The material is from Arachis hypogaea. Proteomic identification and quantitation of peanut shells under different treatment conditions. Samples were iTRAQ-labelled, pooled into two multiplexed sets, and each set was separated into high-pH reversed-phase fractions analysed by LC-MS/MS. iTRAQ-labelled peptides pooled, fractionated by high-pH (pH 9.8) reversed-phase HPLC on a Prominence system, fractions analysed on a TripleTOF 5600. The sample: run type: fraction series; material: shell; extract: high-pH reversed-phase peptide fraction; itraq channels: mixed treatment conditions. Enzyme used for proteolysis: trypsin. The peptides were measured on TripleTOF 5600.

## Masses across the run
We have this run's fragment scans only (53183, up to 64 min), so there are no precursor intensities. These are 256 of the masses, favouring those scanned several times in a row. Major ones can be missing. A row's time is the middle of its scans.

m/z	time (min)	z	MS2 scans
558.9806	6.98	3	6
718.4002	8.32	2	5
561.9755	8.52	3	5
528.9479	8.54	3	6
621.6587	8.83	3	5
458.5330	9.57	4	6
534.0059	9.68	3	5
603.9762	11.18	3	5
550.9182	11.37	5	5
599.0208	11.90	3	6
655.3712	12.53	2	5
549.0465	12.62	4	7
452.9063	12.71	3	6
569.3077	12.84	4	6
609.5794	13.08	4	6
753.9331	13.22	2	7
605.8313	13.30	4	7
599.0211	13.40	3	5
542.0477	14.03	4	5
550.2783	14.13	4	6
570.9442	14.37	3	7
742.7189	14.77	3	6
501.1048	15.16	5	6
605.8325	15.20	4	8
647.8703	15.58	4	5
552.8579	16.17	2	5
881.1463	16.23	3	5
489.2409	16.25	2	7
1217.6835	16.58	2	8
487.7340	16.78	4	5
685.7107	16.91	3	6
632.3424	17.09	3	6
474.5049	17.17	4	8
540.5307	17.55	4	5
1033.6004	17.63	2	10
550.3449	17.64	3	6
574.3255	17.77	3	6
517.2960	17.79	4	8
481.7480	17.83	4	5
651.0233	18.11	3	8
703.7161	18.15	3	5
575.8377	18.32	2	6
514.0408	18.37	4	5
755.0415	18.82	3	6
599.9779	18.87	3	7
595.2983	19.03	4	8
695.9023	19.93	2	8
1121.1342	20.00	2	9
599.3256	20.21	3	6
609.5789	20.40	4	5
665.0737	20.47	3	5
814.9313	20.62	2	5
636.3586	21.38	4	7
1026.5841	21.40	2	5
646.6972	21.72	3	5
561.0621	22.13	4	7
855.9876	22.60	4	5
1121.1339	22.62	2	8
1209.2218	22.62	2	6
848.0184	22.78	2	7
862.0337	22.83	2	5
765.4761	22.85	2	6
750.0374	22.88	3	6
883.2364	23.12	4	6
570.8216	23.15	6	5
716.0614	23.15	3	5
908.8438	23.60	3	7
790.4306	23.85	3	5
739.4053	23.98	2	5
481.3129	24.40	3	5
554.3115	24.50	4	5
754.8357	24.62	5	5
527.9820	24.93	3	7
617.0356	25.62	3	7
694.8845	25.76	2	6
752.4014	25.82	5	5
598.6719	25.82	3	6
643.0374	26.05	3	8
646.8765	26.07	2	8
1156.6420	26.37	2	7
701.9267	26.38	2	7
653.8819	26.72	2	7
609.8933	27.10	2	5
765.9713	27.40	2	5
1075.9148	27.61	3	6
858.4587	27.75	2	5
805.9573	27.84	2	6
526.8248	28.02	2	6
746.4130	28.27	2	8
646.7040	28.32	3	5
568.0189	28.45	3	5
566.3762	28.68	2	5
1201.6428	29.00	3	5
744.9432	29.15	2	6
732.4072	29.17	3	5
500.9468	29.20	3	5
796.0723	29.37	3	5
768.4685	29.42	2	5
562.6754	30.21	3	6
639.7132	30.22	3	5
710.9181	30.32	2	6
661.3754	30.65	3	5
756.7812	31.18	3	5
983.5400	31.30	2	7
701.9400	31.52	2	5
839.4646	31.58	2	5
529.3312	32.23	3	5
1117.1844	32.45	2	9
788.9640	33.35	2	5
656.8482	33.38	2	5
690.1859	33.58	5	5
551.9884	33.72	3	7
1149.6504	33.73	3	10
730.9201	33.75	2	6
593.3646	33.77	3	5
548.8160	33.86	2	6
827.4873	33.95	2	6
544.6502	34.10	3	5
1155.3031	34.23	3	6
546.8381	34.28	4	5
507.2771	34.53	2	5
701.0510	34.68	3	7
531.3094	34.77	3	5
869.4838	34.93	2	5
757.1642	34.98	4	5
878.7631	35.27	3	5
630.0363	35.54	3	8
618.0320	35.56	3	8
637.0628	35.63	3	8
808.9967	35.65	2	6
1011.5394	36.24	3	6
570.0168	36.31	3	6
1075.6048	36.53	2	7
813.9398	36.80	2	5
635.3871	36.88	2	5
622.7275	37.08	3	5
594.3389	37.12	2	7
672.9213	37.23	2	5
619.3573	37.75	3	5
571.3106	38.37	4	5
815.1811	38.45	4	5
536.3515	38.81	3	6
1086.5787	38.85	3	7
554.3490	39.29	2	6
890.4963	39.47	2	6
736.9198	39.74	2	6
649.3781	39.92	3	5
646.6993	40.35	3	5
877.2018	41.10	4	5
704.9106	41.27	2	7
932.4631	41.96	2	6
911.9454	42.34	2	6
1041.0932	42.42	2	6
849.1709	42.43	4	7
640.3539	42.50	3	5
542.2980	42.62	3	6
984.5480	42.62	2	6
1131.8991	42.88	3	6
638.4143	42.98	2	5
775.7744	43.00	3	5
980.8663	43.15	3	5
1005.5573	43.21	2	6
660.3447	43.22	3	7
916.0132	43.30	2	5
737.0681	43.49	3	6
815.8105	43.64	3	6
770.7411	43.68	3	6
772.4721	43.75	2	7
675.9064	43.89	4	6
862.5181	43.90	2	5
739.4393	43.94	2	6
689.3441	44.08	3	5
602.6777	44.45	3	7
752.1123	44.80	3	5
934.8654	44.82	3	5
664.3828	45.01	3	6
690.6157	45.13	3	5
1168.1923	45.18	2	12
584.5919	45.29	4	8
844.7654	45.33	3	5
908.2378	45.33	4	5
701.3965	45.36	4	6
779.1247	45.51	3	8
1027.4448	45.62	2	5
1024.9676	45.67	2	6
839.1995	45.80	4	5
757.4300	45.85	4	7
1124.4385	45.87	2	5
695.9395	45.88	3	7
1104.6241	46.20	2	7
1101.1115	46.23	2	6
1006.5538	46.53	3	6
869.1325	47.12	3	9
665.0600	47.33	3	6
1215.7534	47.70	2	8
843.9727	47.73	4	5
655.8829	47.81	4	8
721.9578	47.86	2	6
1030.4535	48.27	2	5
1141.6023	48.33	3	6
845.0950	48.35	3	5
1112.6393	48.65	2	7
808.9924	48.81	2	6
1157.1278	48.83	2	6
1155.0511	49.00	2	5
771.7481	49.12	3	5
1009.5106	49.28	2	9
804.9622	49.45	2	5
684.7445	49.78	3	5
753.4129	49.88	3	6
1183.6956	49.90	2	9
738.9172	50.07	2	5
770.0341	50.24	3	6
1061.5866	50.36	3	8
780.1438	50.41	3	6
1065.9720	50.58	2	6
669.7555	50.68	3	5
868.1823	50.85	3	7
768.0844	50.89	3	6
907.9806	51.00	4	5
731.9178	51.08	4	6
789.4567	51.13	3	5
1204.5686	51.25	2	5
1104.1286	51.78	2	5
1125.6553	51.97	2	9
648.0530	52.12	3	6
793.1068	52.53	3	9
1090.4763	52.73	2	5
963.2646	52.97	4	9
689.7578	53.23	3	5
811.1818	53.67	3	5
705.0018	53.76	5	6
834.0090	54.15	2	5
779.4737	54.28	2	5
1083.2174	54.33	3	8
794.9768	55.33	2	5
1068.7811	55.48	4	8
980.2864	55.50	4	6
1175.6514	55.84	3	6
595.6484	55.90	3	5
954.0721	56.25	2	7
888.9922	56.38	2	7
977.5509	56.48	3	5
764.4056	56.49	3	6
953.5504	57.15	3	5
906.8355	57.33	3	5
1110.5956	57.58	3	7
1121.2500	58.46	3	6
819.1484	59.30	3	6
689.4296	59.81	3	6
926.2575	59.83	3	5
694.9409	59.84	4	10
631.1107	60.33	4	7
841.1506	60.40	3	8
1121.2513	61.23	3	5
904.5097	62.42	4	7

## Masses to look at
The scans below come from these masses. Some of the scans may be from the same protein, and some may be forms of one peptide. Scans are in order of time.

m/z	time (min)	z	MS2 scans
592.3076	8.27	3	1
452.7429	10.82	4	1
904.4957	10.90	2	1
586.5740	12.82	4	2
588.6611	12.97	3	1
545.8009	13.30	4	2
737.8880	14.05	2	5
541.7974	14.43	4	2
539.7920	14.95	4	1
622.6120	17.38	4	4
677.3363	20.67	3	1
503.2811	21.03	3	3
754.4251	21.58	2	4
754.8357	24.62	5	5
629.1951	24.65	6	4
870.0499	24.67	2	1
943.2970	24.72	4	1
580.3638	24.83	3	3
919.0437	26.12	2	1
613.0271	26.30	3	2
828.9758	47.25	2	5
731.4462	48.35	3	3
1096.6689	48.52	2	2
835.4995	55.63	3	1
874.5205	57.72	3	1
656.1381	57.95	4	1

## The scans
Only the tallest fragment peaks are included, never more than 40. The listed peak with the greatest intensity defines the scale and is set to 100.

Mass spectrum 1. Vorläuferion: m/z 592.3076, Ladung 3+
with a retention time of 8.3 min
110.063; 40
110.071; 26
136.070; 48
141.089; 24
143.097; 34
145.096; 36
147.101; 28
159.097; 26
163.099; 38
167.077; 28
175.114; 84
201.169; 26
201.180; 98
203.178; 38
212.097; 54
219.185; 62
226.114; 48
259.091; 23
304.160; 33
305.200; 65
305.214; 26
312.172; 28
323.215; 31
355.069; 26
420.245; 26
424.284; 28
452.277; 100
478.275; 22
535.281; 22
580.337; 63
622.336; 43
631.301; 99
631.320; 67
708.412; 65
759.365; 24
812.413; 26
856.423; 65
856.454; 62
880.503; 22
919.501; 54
Interpretation: (+304.21)-FQQPNPQPTEER (very strong, 99%)
Source protein: Tobamovirus multiplication protein 2A (Ahy_B01g053368, A0A445ARR5)
Peaks accounted for:
| m/z | ion |
|---|---|
| 304.160 | y2 |
| 631.301 | y5 |
| 759.365 | y6 |
| 856.423 | y7 |
| 452.277 | b1 |
| 580.337 | b2 |
| 919.501 | b5 |
| 424.284 | a1 |
| 305.214 | intact tag |

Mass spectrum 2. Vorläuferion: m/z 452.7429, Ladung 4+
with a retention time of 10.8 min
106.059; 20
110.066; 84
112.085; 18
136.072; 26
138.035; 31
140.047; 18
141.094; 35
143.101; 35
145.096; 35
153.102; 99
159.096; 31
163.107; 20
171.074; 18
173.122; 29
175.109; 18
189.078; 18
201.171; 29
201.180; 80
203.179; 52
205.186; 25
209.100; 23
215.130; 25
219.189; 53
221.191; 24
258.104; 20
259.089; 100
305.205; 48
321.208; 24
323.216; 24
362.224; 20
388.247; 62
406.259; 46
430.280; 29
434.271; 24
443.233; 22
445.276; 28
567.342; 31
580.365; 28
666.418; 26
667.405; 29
Interpretation: (+304.21)-TMDSTSLTSEK(+304.21) (strong, 90%)
Source protein: Proteasome alpha-type subunits domain-containing protein (Ahy_B02g061349, A0A445AKS9)
Peaks accounted for:
| m/z | ion |
|---|---|
| 580.365 | y2 |
| 667.405 | y3 |
| 406.259 | b1 |

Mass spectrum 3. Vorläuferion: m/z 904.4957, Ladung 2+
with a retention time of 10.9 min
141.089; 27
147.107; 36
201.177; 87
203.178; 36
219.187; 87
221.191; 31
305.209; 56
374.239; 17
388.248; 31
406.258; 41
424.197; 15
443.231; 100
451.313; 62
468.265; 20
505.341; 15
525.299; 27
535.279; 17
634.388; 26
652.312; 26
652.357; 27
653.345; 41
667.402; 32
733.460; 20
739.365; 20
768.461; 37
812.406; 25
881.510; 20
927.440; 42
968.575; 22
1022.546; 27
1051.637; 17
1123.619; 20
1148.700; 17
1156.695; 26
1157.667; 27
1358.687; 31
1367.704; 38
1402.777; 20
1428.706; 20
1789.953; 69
Interpretation: (+304.21)-TMDSTSLTSEK(+304.21) (very strong, 99%)
Source protein: Proteasome alpha-type subunits domain-containing protein (Ahy_B02g061349, A0A445AKS9)
Peaks accounted for:
| m/z | ion |
|---|---|
| 451.313 | y1 |
| 667.402 | y3 |
| 881.510 | y5 |
| 968.575 | y6 |
| 406.258 | b1 |
| 739.365 | b4 |
| 927.440 | b6 |

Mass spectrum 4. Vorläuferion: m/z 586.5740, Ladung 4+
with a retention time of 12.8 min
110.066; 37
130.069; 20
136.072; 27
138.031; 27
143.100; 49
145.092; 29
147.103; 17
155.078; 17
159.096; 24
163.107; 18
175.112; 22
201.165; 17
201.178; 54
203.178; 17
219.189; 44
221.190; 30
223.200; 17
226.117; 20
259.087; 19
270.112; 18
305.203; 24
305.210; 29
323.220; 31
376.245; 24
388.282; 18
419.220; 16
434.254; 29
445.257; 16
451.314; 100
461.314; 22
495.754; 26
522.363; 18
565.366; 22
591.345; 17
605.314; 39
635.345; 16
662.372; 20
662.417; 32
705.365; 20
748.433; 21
Interpretation: (+304.21)-RPGC(+57.02)GTGFALASTTPNK(+304.21) (weak, 60%)
Source protein: Miraculin (Ahy_B05g074359, A0A444YYM6), if the peptide is right
Peaks accounted for:
| m/z | ion |
|---|---|
| 451.314 | y1 |
| 565.366 | y2 |
| 662.417 | y3 |
| 461.314 | b1 |
| 495.754 | b7++ |

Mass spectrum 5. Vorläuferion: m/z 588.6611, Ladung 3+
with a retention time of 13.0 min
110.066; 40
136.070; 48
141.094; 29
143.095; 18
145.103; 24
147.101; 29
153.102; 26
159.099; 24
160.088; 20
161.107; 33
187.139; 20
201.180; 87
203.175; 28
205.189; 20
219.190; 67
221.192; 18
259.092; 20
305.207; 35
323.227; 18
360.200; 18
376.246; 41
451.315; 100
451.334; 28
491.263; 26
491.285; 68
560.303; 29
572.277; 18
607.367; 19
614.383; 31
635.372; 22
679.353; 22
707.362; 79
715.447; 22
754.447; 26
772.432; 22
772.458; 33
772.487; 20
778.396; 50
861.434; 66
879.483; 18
Interpretation: (+304.21)-AN(+0.98)SEATLGTYK(+304.21) (very strong, 99%)
Source protein: Fructose-bisphosphate aldolase (Ahy_A07g032979, T2B9M0)
Peaks accounted for:
| m/z | ion |
|---|---|
| 451.315 | y1 |
| 614.383 | y2 |
| 715.447 | y3 |
| 772.458 | y4 |
| 376.246 | b1 |
| 491.285 | b2 |
| 707.362 | b4 |
| 778.396 | b5 |
| 754.447 | y4-H2O |
| 560.303 | b3-H2O |
| 861.434 | b6-H2O |

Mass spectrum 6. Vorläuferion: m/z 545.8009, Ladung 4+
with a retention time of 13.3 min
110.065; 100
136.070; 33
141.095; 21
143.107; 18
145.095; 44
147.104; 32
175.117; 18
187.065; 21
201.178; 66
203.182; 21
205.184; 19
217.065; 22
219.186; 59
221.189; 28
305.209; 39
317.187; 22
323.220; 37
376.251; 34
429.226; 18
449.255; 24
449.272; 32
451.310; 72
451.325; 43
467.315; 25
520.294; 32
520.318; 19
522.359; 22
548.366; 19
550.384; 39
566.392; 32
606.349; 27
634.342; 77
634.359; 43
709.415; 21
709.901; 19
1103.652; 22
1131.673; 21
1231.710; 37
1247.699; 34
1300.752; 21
Interpretation: (+304.21)-GSANLGEGASESLH(+15.99)VK(+304.21) (very weak, 30%)
Source protein: Fructose-bisphosphate aldolase (Ahy_A07g032979, T2B9M0), if the peptide is right
Peaks accounted for:
| m/z | ion |
|---|---|
| 451.325 | y1 |
| 550.384 | y2 |
| 1247.699 | y9 |
| 449.272 | b2 |
| 520.294 | b3 |
| 634.342 | b4 |
| 606.349 | a4 |

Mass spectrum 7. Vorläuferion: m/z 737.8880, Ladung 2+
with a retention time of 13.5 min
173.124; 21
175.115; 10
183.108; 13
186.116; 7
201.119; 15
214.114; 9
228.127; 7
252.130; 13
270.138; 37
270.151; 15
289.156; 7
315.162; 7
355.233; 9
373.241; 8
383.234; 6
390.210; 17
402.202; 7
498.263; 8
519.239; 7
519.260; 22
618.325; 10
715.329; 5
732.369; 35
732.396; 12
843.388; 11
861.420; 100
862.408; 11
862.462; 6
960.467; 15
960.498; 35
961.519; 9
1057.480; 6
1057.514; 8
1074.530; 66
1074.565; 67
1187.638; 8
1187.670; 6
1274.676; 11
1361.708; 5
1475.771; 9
Interpretation: LSSINVENVETNR (very strong, 99%)
Source protein: Fructose-bisphosphate aldolase (Ahy_A07g032979, T2B9M0)
Peaks accounted for:
| m/z | ion |
|---|---|
| 289.156 | y2 |
| 390.210 | y3 |
| 519.260 | y4 |
| 618.325 | y5 |
| 732.369 | y6 |
| 861.420 | y7 |
| 960.467 | y8 |
| 1074.530 | y9 |
| 715.329 | y6-NH3 |
| 843.388 | y7-H2O |
| 1057.480 | y9-NH3 |
| 270.151 | b3-H2O |
| 383.234 | b4-H2O |
| 498.263 | b5-NH3 |
| 402.202 | int. SSIN |

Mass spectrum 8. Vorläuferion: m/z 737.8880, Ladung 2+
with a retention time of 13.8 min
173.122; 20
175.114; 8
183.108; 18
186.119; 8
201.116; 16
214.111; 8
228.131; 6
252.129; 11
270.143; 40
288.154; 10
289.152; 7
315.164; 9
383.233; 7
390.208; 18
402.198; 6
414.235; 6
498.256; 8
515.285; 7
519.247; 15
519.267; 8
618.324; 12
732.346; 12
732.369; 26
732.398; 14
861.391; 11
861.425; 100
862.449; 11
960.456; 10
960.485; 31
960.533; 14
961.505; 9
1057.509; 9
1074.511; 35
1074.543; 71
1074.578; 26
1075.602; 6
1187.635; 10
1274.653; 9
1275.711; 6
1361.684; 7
Same precursor as scan 7 and at about the same time. Shared peaks include scan 7's y3, y4, y5, y6, y8 and y9.
Interpretation: LSSINVENVETNR (very strong, 99%)
Source protein: Fructose-bisphosphate aldolase (Ahy_A07g032979, T2B9M0)
Peaks accounted for:
| m/z | ion |
|---|---|
| 390.208 | y3 |
| 519.247 | y4 |
| 618.324 | y5 |
| 732.369 | y6 |
| 861.391 | y7 |
| 960.485 | y8 |
| 1074.511 | y9 |
| 1274.653 | y11 |
| 1361.684 | y12 |
| 288.154 | b3 |
| 515.285 | b5 |
| 1057.509 | y9-NH3 |
| 270.143 | b3-H2O |
| 383.233 | b4-H2O |
| 498.256 | b5-NH3 |
| 402.198 | int. SSIN |
| 414.235 | int. SINV |

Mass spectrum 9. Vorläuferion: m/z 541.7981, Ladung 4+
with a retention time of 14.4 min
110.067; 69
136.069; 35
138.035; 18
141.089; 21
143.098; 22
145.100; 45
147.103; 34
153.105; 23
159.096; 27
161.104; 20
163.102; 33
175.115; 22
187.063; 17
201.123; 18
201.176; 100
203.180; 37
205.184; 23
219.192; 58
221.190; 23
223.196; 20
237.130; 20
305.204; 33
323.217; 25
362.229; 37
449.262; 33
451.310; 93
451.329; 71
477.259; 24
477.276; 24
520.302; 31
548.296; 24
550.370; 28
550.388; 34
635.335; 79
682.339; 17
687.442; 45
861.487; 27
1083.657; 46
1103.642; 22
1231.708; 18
Interpretation: (+304.21)-GSANLGEGASESLHVK(+304.21) (very strong, 99%)
Source protein: Fructose-bisphosphate aldolase (Ahy_A07g032979, T2B9M0)
Peaks accounted for:
| m/z | ion |
|---|---|
| 451.310 | y1 |
| 550.388 | y2 |
| 687.442 | y3 |
| 1103.642 | y7 |
| 1231.708 | y9 |
| 362.229 | b1 |
| 449.262 | b2 |
| 520.302 | b3 |

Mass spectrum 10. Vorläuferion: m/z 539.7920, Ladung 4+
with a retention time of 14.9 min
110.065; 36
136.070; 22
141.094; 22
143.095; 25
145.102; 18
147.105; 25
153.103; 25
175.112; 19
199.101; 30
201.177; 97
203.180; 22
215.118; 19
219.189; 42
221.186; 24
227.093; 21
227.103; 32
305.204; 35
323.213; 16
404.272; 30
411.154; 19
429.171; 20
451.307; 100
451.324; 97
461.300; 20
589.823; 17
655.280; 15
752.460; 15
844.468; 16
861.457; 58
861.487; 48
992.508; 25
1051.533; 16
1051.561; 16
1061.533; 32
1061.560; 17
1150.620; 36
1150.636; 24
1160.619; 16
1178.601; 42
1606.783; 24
Interpretation: (+304.21)-GDRLDMSVPESDVK(+304.21) (strong, 90%)
Source protein: RCC1-like domain-containing protein (Ahy_A08g040969, A0A445C178)
Peaks accounted for:
| m/z | ion |
|---|---|
| 451.324 | y1 |
| 752.460 | y4 |
| 861.487 | b5 |
| 992.508 | b6 |
| 1178.601 | b8 |
| 589.823 | b8++ |
| 1606.783 | b12 |
| 844.468 | b5-NH3 |
| 1061.533 | b7-H2O |
| 1160.619 | b8-H2O |
| 1150.636 | a8 |

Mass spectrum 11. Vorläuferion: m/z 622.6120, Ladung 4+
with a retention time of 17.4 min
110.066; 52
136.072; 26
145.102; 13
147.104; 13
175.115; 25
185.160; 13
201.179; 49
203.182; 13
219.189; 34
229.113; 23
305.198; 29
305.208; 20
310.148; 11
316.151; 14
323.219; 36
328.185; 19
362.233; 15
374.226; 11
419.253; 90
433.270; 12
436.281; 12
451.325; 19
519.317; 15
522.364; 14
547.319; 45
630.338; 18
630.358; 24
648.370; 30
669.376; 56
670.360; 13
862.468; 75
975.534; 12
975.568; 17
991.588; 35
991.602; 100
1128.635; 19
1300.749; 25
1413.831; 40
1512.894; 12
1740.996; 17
Interpretation: not identified

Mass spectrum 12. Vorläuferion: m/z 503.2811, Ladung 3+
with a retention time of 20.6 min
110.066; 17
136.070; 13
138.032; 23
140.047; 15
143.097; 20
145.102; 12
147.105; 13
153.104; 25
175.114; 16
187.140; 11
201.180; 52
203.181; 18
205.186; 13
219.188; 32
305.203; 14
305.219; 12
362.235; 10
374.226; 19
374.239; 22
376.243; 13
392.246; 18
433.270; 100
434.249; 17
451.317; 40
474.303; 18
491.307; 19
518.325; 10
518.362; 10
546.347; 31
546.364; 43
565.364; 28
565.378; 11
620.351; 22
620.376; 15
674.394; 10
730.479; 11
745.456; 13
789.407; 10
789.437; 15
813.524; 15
Interpretation: (+304.21)-SVEVDAESVIR (strong, 90%)
Source protein: ATP-dependent (S)-NAD(P)H-hydrate dehydratase (Ahy_A10g050581, A0A445B9V8)
Peaks accounted for:
| m/z | ion |
|---|---|
| 474.303 | y4 |
| 674.394 | y6 |
| 789.407 | y7 |
| 392.246 | b1 |
| 491.307 | b2 |
| 620.351 | b3 |

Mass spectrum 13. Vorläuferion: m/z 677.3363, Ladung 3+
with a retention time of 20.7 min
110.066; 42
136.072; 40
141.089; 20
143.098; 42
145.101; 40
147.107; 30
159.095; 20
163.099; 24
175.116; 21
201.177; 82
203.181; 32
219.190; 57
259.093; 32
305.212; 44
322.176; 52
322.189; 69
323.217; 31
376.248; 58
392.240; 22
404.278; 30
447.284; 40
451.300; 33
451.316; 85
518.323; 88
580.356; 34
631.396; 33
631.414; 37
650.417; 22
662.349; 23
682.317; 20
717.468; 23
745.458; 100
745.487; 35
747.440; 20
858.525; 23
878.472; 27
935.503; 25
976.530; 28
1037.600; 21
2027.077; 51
Interpretation: (+304.21)-SIEEDVAYHTSGDFR (moderate, 70%)
Source protein: Annexin (AnnAh2, A0A0F7CUC1), if the peptide is right
Peaks accounted for:
| m/z | ion |
|---|---|
| 175.116 | y1 |
| 322.189 | y2 |
| 682.317 | y6 |
| 392.240 | b1 |
| 305.212 | intact tag |

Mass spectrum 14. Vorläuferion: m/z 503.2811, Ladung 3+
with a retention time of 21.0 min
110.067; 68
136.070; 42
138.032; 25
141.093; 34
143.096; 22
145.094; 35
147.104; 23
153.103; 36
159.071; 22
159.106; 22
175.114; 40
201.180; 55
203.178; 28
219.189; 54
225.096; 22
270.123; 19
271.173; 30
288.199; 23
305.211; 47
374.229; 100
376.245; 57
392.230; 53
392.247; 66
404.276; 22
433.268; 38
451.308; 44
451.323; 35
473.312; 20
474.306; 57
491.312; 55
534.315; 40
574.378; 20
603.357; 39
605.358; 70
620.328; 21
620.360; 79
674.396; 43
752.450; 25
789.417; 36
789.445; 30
Same precursor as scan 12 and at about the same time. Recurring here: that scan's b1, b2, b3, y4, y6 and y7.
Interpretation: (+304.21)-SVEVDAESVIR (very strong, 99%)
Source protein: ATP-dependent (S)-NAD(P)H-hydrate dehydratase (Ahy_A10g050581, A0A445B9V8)
Peaks accounted for:
| m/z | ion |
|---|---|
| 288.199 | y2 |
| 474.306 | y4 |
| 603.357 | y5 |
| 674.396 | y6 |
| 789.417 | y7 |
| 392.247 | b1 |
| 491.312 | b2 |
| 620.360 | b3 |
| 271.173 | y2-NH3 |
| 473.312 | b2-H2O |

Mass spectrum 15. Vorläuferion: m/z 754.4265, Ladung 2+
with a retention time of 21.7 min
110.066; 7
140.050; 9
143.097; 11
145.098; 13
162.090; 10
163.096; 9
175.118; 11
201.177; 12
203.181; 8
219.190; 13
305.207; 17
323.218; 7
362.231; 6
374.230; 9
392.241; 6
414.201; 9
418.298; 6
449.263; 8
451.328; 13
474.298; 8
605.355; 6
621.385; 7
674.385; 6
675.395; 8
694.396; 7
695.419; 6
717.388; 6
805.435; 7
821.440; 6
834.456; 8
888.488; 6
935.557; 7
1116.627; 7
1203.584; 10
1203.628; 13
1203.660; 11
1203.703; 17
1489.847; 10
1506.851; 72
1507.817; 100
Same neutral mass as scan 12, in a different charge state. Shared peaks include that scan's b1, y4 and y6.
Interpretation: (+304.21)-SVEVDAESVIR (strong, 90%)
Source protein: ATP-dependent (S)-NAD(P)H-hydrate dehydratase (Ahy_A10g050581, A0A445B9V8)
Peaks accounted for:
| m/z | ion |
|---|---|
| 175.118 | y1 |
| 474.298 | y4 |
| 674.385 | y6 |
| 888.488 | y8 |
| 392.241 | b1 |
| 834.456 | b5 |
| 1507.817 | parent |

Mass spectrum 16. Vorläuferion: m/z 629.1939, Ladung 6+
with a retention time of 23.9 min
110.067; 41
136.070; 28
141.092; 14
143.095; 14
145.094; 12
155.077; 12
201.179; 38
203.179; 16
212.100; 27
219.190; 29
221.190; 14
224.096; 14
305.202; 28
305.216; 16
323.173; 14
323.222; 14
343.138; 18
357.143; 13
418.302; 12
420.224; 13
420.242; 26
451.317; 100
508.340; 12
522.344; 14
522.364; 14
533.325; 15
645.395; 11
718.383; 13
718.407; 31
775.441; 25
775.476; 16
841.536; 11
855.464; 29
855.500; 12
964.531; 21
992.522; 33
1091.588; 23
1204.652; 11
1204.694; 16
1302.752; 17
Interpretation: (+304.21)-ALNDHHVLLEGTLLK(+304.21)PNMVTPGSDSAK(+304.21) (strong, 90%)
Source protein: Fructose-bisphosphate aldolase (Ahy_A07g032979, T2B9M0)
Peaks accounted for:
| m/z | ion |
|---|---|
| 451.317 | y1 |
| 522.364 | y2 |
| 305.202 | y3++ |
| 775.441 | y17+++ |
| 718.407 | b4 |
| 855.464 | b5 |
| 992.522 | b6 |
| 1091.588 | b7 |
| 1204.694 | b8 |
| 964.531 | a6 |
| 357.143 | int. PGSD |
| 305.216 | intact tag |

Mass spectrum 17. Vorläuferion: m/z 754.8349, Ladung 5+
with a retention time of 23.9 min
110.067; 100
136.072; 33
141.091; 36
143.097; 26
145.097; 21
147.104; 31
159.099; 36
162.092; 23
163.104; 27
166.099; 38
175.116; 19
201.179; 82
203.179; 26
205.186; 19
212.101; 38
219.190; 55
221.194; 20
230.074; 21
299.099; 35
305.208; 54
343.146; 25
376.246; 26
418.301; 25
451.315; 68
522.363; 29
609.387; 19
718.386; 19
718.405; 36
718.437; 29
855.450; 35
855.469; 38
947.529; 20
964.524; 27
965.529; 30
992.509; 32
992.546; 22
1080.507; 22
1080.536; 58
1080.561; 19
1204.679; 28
Same neutral mass as scan 16, in a different charge state and at about the same time. Shared peaks include that scan's b4, b5, b6, b8, y1 and y2.
Interpretation: (+304.21)-ALNDHHVLLEGTLLK(+304.21)PNMVTPGSDSAK(+304.21) (strong, 90%)
Source protein: Fructose-bisphosphate aldolase (Ahy_A07g032979, T2B9M0)
Peaks accounted for:
| m/z | ion |
|---|---|
| 451.315 | y1 |
| 522.363 | y2 |
| 609.387 | y3 |
| 965.529 | y7 |
| 376.246 | b1 |
| 718.405 | b4 |
| 855.469 | b5 |
| 992.509 | b6 |
| 1204.679 | b8 |
| 947.529 | y7-H2O |
| 964.524 | a6 |
| 343.146 | int. PNM |

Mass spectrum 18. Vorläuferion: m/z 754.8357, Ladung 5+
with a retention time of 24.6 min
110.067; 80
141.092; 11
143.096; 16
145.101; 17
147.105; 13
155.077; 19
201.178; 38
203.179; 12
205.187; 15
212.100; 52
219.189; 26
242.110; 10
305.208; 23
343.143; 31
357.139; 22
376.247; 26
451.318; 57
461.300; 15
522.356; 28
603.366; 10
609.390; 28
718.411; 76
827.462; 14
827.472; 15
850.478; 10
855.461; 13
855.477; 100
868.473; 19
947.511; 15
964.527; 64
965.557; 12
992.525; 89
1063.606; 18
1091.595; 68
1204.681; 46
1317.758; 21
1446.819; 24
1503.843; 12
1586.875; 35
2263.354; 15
The same precursor as scan 17. Shared peaks include scan 17's b1, b4, b5, b6, b8, y1, y2 and y3.
Interpretation: (+304.21)-ALNDHHVLLEGTLLK(+304.21)PNMVTPGSDSAK(+304.21) (very strong, 99%)
Source protein: Fructose-bisphosphate aldolase (Ahy_A07g032979, T2B9M0)
Peaks accounted for:
| m/z | ion |
|---|---|
| 451.318 | y1 |
| 522.356 | y2 |
| 609.390 | y3 |
| 868.473 | y6 |
| 376.247 | b1 |
| 603.366 | b3 |
| 718.411 | b4 |
| 855.461 | b5 |
| 992.525 | b6 |
| 1091.595 | b7 |
| 1204.681 | b8 |
| 1317.758 | b9 |
| 1446.819 | b10 |
| 1503.843 | b11 |
| 2263.354 | b15 |
| 947.511 | y7-H2O |
| 1586.875 | b12-H2O |
| 850.478 | b13-H2O++ |
| 827.472 | a5 |
| 964.527 | a6 |
| 1063.606 | a7 |
| 343.143 | int. PNM |
| 357.139 | int. PGSD |

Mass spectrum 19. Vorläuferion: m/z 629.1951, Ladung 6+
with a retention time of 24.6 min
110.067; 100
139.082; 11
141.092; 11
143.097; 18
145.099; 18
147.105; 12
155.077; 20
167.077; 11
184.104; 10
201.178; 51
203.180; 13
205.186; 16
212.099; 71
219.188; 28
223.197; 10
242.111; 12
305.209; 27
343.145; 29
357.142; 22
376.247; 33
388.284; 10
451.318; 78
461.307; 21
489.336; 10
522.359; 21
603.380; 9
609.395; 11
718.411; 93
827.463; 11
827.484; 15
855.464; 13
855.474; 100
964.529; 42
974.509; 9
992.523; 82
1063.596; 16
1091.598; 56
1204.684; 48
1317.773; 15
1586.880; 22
The same precursor as scan 16. Shared peaks include scan 16's b4, b5, b6, b7, b8, y1 and y2.
Interpretation: (+304.21)-ALNDHHVLLEGTLLK(+304.21)PNMVTPGSDSAK(+304.21) (strong, 90%)
Source protein: Fructose-bisphosphate aldolase (Ahy_A07g032979, T2B9M0)
Peaks accounted for:
| m/z | ion |
|---|---|
| 451.318 | y1 |
| 522.359 | y2 |
| 609.395 | y3 |
| 376.247 | b1 |
| 489.336 | b2 |
| 603.380 | b3 |
| 718.411 | b4 |
| 855.464 | b5 |
| 992.523 | b6 |
| 1091.598 | b7 |
| 1204.684 | b8 |
| 1317.773 | b9 |
| 974.509 | b6-H2O |
| 1586.880 | b12-H2O |
| 964.529 | a6 |
| 1063.596 | a7 |
| 343.145 | int. PNM |
| 357.142 | int. PGSD |

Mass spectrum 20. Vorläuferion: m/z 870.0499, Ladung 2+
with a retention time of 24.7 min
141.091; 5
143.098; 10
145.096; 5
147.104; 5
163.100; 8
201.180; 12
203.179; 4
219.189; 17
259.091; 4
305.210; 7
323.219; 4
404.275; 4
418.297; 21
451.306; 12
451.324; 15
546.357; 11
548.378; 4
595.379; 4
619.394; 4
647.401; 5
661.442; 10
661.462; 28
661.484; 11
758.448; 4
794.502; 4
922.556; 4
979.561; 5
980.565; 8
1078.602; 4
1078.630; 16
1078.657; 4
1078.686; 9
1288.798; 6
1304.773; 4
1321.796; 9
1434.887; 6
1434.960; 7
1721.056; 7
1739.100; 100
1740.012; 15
Interpretation: (+304.21)-IQTFQGVPIK(+304.21) (very strong, 99%)
Source protein: RCC1-like domain-containing protein (Ahy_A08g040969, A0A445C178)
Peaks accounted for:
| m/z | ion |
|---|---|
| 451.324 | y1 |
| 661.462 | y3 |
| 1321.796 | y9 |
| 418.297 | b1 |
| 546.357 | b2 |
| 647.401 | b3 |
| 922.556 | b5 |
| 979.561 | b6 |
| 1078.630 | b7 |
| 1304.773 | y9-NH3 |

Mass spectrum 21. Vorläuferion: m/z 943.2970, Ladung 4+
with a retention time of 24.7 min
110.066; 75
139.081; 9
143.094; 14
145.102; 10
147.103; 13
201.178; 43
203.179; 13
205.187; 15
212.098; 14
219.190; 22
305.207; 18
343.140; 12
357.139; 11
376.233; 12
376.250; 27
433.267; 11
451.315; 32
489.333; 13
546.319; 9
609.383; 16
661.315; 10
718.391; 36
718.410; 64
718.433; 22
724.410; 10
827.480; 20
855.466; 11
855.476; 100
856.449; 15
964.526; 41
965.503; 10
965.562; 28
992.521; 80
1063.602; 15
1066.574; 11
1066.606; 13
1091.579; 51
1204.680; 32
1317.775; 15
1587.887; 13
The same neutral mass as scan 18, at another charge and at about the same time. Shared peaks include scan 18's b4, b5, b6, b7, b8, b9, y1 and y3.
Interpretation: (+304.21)-ALNDHHVLLEGTLLK(+304.21)PNMVTPGSDSAK(+304.21) (very strong, 99%)
Source protein: Fructose-bisphosphate aldolase (Ahy_A07g032979, T2B9M0)
Peaks accounted for:
| m/z | ion |
|---|---|
| 451.315 | y1 |
| 609.383 | y3 |
| 724.410 | y4 |
| 965.503 | y7 |
| 1066.574 | y8 |
| 376.250 | b1 |
| 489.333 | b2 |
| 718.410 | b4 |
| 855.466 | b5 |
| 992.521 | b6 |
| 1091.579 | b7 |
| 1204.680 | b8 |
| 1317.775 | b9 |
| 964.526 | a6 |
| 1063.602 | a7 |
| 357.139 | int. PGSD |

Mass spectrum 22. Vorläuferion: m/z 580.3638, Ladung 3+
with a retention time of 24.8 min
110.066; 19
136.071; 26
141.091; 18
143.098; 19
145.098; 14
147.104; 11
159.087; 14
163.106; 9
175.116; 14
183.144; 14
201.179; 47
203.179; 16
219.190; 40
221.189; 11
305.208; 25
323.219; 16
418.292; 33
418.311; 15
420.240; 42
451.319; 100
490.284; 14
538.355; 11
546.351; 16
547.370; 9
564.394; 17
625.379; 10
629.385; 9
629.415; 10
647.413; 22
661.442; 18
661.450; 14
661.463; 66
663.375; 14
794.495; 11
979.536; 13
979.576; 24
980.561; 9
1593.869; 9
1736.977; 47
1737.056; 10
The same neutral mass as scan 20, at another charge and at about the same time. The peaks in common include that scan's b1, b2, b3, y1 and y3.
Interpretation: (+304.21)-IQTFQGVPIK(+304.21) (very strong, 99%)
Source protein: RCC1-like domain-containing protein (Ahy_A08g040969, A0A445C178)
Peaks accounted for:
| m/z | ion |
|---|---|
| 451.319 | y1 |
| 564.394 | y2 |
| 661.450 | y3 |
| 418.292 | b1 |
| 546.351 | b2 |
| 647.413 | b3 |
| 979.536 | b6 |
| 547.370 | y2-NH3 |
| 629.385 | b3-H2O |
| 305.208 | intact tag |

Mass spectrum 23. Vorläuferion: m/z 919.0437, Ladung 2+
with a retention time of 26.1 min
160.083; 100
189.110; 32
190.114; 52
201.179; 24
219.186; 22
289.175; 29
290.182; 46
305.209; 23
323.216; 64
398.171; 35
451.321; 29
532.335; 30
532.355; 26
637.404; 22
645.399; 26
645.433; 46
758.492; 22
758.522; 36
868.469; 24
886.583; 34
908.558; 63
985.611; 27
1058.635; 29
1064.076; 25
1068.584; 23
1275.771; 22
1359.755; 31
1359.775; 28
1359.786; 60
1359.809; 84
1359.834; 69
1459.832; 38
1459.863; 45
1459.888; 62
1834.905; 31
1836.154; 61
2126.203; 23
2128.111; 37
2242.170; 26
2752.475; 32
Interpretation: (+304.21)-FQVGDHLVWK(+304.21) (weak, 60%) / (+304.21)-PSRINAQQWK(+304.21) with an M+1 precursor (very weak, 10%)
Source protein: Phytocyanin domain-containing protein (Ahy_B10g104623, A0A444X5Z5), if the peptide is right
Fragments explained for the first candidate:
| m/z | ion |
|---|---|
| 451.321 | y1 |
| 637.404 | y2 |

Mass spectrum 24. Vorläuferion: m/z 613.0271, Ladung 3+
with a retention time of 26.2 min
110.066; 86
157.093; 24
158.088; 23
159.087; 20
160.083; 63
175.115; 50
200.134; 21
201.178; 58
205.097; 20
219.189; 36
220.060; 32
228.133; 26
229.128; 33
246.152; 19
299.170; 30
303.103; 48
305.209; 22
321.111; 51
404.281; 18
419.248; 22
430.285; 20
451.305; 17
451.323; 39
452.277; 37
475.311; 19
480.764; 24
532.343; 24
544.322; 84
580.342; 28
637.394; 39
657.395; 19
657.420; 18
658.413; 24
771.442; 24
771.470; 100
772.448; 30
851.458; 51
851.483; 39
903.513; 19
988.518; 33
Interpretation: (+304.21)-FQVGDHLVWK(+304.21) (very strong, 99%)
Source protein: Phytocyanin domain-containing protein (Ahy_B10g104623, A0A444X5Z5)
Peaks accounted for:
| m/z | ion |
|---|---|
| 451.323 | y1 |
| 637.394 | y2 |
| 452.277 | b1 |
| 580.342 | b2 |
| 851.458 | b5 |
| 988.518 | b6 |

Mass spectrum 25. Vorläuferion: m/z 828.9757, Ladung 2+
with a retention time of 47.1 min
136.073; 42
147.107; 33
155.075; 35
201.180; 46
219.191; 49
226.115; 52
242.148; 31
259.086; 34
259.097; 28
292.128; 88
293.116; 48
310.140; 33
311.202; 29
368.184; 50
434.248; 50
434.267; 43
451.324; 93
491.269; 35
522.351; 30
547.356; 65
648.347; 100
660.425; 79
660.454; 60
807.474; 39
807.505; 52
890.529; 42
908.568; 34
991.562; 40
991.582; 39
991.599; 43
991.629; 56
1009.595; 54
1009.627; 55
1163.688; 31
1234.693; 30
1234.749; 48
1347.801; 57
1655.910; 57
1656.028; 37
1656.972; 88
Interpretation: (+304.21)-ELLFTTPGALQY (very strong, 99%)
Source protein: Fructose-bisphosphate aldolase (Ahy_A07g032979, T2B9M0)
Peaks accounted for:
| m/z | ion |
|---|---|
| 310.140 | y2 |
| 648.347 | y6 |
| 434.248 | b1 |
| 660.425 | b3 |
| 807.505 | b4 |
| 1009.595 | b6 |
| 1234.693 | b9 |
| 1347.801 | b10 |
| 292.128 | y2-H2O |
| 293.116 | y2-NH3 |
| 890.529 | b5-H2O |
| 991.582 | b6-H2O |
| 136.073 | imm Y |

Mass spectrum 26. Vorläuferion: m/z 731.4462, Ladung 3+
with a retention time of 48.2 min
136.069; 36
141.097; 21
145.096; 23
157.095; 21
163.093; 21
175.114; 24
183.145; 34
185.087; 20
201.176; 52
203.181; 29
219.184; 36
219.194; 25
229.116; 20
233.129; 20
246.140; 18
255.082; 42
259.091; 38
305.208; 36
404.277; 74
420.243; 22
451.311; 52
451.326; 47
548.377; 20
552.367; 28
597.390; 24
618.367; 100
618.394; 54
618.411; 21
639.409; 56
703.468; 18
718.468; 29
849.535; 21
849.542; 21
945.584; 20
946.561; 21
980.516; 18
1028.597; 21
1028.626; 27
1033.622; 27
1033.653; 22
Interpretation: (+304.21)-VVDLVDTLPSPLSTK(+304.21) (very strong, 99%)
Source protein: Glutamate decarboxylase (Ahy_A05g022651, A0A445D168)
Peaks accounted for:
| m/z | ion |
|---|---|
| 451.311 | y1 |
| 552.367 | y2 |
| 639.409 | y3 |
| 849.535 | y5 |
| 1033.622 | y7 |
| 404.277 | b1 |
| 618.367 | b3 |
| 1028.597 | b7-H2O |

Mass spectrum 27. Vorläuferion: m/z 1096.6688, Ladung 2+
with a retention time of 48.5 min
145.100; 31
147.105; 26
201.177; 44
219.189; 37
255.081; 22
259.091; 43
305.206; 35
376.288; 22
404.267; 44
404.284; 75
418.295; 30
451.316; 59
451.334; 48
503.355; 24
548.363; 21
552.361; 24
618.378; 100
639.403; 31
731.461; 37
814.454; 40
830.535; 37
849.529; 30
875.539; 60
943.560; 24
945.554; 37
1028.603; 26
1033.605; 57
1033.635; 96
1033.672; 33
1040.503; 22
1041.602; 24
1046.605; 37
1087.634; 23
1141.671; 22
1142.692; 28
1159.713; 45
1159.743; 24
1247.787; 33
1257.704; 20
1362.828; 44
The same neutral mass as scan 26, at another charge and at about the same time. The peaks in common include that scan's b1, b3, y1, y2, y3, y5 and y7.
Interpretation: (+304.21)-VVDLVDTLPSPLSTK(+304.21) (very strong, 99%)
Source protein: Glutamate decarboxylase (Ahy_A05g022651, A0A445D168)
Peaks accounted for:
| m/z | ion |
|---|---|
| 451.316 | y1 |
| 552.361 | y2 |
| 639.403 | y3 |
| 849.529 | y5 |
| 1033.605 | y7 |
| 404.284 | b1 |
| 503.355 | b2 |
| 618.378 | b3 |
| 731.461 | b4 |
| 830.535 | b5 |
| 945.554 | b6 |
| 1046.605 | b7 |
| 1028.603 | b7-H2O |
| 1141.671 | b8-H2O |
| 376.288 | a1 |
| 1087.634 | parent-H2O++ |

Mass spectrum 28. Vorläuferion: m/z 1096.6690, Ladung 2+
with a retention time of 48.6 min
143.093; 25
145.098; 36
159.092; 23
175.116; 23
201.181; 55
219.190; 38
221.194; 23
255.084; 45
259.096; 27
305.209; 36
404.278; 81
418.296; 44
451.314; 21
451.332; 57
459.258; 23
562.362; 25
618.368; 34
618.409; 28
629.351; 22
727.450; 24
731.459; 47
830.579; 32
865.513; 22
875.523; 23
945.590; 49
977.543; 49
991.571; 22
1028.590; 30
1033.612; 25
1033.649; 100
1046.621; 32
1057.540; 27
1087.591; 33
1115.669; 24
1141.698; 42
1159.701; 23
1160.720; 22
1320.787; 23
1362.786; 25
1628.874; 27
Same precursor as scan 27 and at about the same time. Recurring here: scan 27's b1, b3, b4, b7, y1 and y7.
Interpretation: (+304.21)-VVDLVDTLPSPLSTK(+304.21) (very strong, 99%)
Source protein: Glutamate decarboxylase (Ahy_A05g022651, A0A445D168)
Peaks accounted for:
| m/z | ion |
|---|---|
| 451.314 | y1 |
| 1033.612 | y7 |
| 1362.786 | y10 |
| 404.278 | b1 |
| 618.368 | b3 |
| 731.459 | b4 |
| 1046.621 | b7 |
| 1159.701 | b8 |
| 1028.590 | b7-H2O |
| 1141.698 | b8-H2O |
| 305.209 | intact tag |

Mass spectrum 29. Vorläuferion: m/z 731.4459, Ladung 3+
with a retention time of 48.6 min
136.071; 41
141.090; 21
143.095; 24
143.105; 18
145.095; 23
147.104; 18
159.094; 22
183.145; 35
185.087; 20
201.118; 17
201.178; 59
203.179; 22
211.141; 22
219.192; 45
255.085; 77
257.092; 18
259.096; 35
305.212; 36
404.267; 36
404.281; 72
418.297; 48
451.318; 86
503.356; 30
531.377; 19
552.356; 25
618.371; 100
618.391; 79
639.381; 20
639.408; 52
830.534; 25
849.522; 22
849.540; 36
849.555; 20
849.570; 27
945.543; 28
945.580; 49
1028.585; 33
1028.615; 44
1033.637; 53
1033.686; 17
Same precursor as scan 26 and at about the same time. Recurring here: that scan's b1, b3, y1, y2, y3, y5 and y7.
Interpretation: (+304.21)-VVDLVDTLPSPLSTK(+304.21) (very strong, 99%)
Source protein: Glutamate decarboxylase (Ahy_A05g022651, A0A445D168)
Peaks accounted for:
| m/z | ion |
|---|---|
| 451.318 | y1 |
| 552.356 | y2 |
| 639.408 | y3 |
| 849.540 | y5 |
| 1033.637 | y7 |
| 404.281 | b1 |
| 503.356 | b2 |
| 618.371 | b3 |
| 830.534 | b5 |
| 945.543 | b6 |
| 1028.585 | b7-H2O |
| 305.212 | intact tag |

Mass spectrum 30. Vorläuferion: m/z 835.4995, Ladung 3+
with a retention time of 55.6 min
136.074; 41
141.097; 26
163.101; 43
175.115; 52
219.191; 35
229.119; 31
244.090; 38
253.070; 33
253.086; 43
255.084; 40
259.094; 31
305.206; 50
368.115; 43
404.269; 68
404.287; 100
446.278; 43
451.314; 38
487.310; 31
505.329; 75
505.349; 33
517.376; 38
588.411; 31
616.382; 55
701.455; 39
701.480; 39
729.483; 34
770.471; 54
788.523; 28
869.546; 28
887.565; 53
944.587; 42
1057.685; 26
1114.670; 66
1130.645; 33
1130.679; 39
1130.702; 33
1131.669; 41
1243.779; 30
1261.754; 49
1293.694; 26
Interpretation: (+304.21)-VTPVSVNELFGLNTLGISLAR (strong, 90%)
Source protein: Germin-like protein (Ahy_B01g055753, A0A445AX20)
Peaks accounted for:
| m/z | ion |
|---|---|
| 446.278 | y4 |
| 616.382 | y6 |
| 1114.670 | y11 |
| 1261.754 | y12 |
| 404.287 | b1 |
| 505.329 | b2 |
| 701.455 | b4 |
| 887.565 | b6 |
| 1130.645 | b8 |
| 770.471 | b5-H2O |
| 869.546 | b6-H2O |

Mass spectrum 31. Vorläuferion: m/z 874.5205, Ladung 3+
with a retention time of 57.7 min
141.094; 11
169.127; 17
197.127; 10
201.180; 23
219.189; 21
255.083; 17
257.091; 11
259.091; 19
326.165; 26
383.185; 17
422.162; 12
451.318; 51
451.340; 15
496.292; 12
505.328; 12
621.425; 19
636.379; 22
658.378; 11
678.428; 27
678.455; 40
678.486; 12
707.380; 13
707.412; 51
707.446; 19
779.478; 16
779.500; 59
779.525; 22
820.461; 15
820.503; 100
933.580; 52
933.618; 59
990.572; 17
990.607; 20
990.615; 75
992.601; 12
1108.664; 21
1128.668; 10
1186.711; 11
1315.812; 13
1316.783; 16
Interpretation: (+304.21)-TVMAILGPVEVVDDVTGGLK(+304.21) (very strong, 99%)
Source protein: peptidyl-tRNA hydrolase (Ahy_B03g067774, A0A445A7R8)
Peaks accounted for:
| m/z | ion |
|---|---|
| 451.318 | y1 |
| 621.425 | y3 |
| 678.455 | y4 |
| 779.500 | y5 |
| 505.328 | b2 |
| 636.379 | b3 |
| 707.412 | b4 |
| 820.503 | b5 |
| 933.580 | b6 |
| 990.607 | b7 |
| 1186.711 | b9 |

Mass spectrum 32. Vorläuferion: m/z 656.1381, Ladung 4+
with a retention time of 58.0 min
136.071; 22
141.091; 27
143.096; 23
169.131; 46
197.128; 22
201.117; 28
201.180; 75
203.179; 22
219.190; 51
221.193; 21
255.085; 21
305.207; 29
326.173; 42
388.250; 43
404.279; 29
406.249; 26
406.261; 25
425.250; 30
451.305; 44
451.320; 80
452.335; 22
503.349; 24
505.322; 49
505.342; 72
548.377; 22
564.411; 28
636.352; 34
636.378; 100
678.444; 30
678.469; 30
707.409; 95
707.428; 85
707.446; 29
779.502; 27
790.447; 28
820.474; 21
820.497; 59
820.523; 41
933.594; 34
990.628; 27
Same neutral mass as scan 31, at another charge and at about the same time. Shared peaks include scan 31's b2, b3, b4, b5, y1, y4 and y5.
Interpretation: (+304.21)-TVMAILGPVEVVDDVTGGLK(+304.21) (strong, 90%)
Source protein: peptidyl-tRNA hydrolase (Ahy_B03g067774, A0A445A7R8)
Peaks accounted for:
| m/z | ion |
|---|---|
| 451.320 | y1 |
| 564.411 | y2 |
| 678.444 | y4 |
| 779.502 | y5 |
| 406.261 | b1 |
| 505.322 | b2 |
| 636.378 | b3 |
| 707.409 | b4 |
| 820.497 | b5 |
| 326.173 | int. PVE |

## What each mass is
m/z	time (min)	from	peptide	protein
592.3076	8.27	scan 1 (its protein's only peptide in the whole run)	(+304.21)-FQQPNPQPTEER	Tobamovirus multiplication protein 2A (A0A445ARR5) (rests on one peptide)
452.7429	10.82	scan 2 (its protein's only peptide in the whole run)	(+304.21)-TMDSTSLTSEK(+304.21)	Proteasome alpha-type subunits domain-containing protein (A0A445AKS9) (rests on one peptide)
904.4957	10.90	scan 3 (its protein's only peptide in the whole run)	(+304.21)-TMDSTSLTSEK(+304.21)	Proteasome alpha-type subunits domain-containing protein (A0A445AKS9) (rests on one peptide)
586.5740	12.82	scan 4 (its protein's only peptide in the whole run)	(+304.21)-RPGC(+57.02)GTGFALASTTPNK(+304.21) (uncertain)	Miraculin (A0A444YYM6), if the peptide is right (rests on one peptide)
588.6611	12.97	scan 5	(+304.21)-AN(+0.98)SEATLGTYK(+304.21)	Fructose-bisphosphate aldolase (T2B9M0)
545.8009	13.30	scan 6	(+304.21)-GSANLGEGASESLH(+15.99)VK(+304.21) (only a guess)	Fructose-bisphosphate aldolase (T2B9M0), if the peptide is right
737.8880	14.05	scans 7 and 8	LSSINVENVETNR	Fructose-bisphosphate aldolase (T2B9M0)
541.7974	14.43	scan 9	(+304.21)-GSANLGEGASESLHVK(+304.21)	Fructose-bisphosphate aldolase (T2B9M0)
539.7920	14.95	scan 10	(+304.21)-GDRLDMSVPESDVK(+304.21)	RCC1-like domain-containing protein (A0A445C178)
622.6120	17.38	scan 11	unknown	-
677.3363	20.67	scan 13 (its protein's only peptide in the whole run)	(+304.21)-SIEEDVAYHTSGDFR (uncertain)	AnnAh2, if the peptide is right (rests on one peptide)
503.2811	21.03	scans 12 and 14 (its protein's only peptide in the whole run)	(+304.21)-SVEVDAESVIR	ATP-dependent (S)-NAD(P)H-hydrate dehydratase (A0A445B9V8) (rests on one peptide)
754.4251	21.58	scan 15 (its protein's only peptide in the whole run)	(+304.21)-SVEVDAESVIR	ATP-dependent (S)-NAD(P)H-hydrate dehydratase (A0A445B9V8) (rests on one peptide)
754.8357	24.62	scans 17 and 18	(+304.21)-ALNDHHVLLEGTLLK(+304.21)PNMVTPGSDSAK(+304.21)	Fructose-bisphosphate aldolase (T2B9M0)
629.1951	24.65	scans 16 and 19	(+304.21)-ALNDHHVLLEGTLLK(+304.21)PNMVTPGSDSAK(+304.21)	Fructose-bisphosphate aldolase (T2B9M0)
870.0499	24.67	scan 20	(+304.21)-IQTFQGVPIK(+304.21)	RCC1-like domain-containing protein (A0A445C178)
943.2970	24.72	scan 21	(+304.21)-ALNDHHVLLEGTLLK(+304.21)PNMVTPGSDSAK(+304.21)	Fructose-bisphosphate aldolase (T2B9M0)
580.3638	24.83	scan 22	(+304.21)-IQTFQGVPIK(+304.21)	RCC1-like domain-containing protein (A0A445C178)
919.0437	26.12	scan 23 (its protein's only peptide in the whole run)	(+304.21)-FQVGDHLVWK(+304.21) (uncertain)	Phytocyanin domain-containing protein (A0A444X5Z5), if the peptide is right (rests on one peptide)
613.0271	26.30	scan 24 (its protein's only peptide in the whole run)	(+304.21)-FQVGDHLVWK(+304.21)	Phytocyanin domain-containing protein (A0A444X5Z5) (rests on one peptide)
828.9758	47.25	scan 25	(+304.21)-ELLFTTPGALQY	Fructose-bisphosphate aldolase (T2B9M0)
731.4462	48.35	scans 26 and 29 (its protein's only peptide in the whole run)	(+304.21)-VVDLVDTLPSPLSTK(+304.21)	Glutamate decarboxylase (A0A445D168) (rests on one peptide)
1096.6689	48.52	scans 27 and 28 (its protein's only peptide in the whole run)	(+304.21)-VVDLVDTLPSPLSTK(+304.21)	Glutamate decarboxylase (A0A445D168) (rests on one peptide)
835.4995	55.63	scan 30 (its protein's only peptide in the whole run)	(+304.21)-VTPVSVNELFGLNTLGISLAR	Germin-like protein (A0A445AX20) (rests on one peptide)
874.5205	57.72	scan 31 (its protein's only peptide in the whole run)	(+304.21)-TVMAILGPVEVVDDVTGGLK(+304.21)	peptidyl-tRNA hydrolase (A0A445A7R8) (rests on one peptide)
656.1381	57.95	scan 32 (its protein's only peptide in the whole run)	(+304.21)-TVMAILGPVEVVDDVTGGLK(+304.21)	peptidyl-tRNA hydrolase (A0A445A7R8) (rests on one peptide)

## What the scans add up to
- Scans 5, 7, 8, 9, 16, 17, 18, 19, 21 and 25: 5 peptides of Fructose-bisphosphate aldolase (Ahy_A07g032979, T2B9M0). These scans cover residues 40-52, 57-68, 211-237 and 328-354 of its 358 residues. Scan 6 may belong here too.
- Scans 10, 20 and 22: 2 peptides of RCC1-like domain-containing protein (Ahy_A08g040969, A0A445C178). These scans cover residues 167-176 and 428-441 of its 445 residues.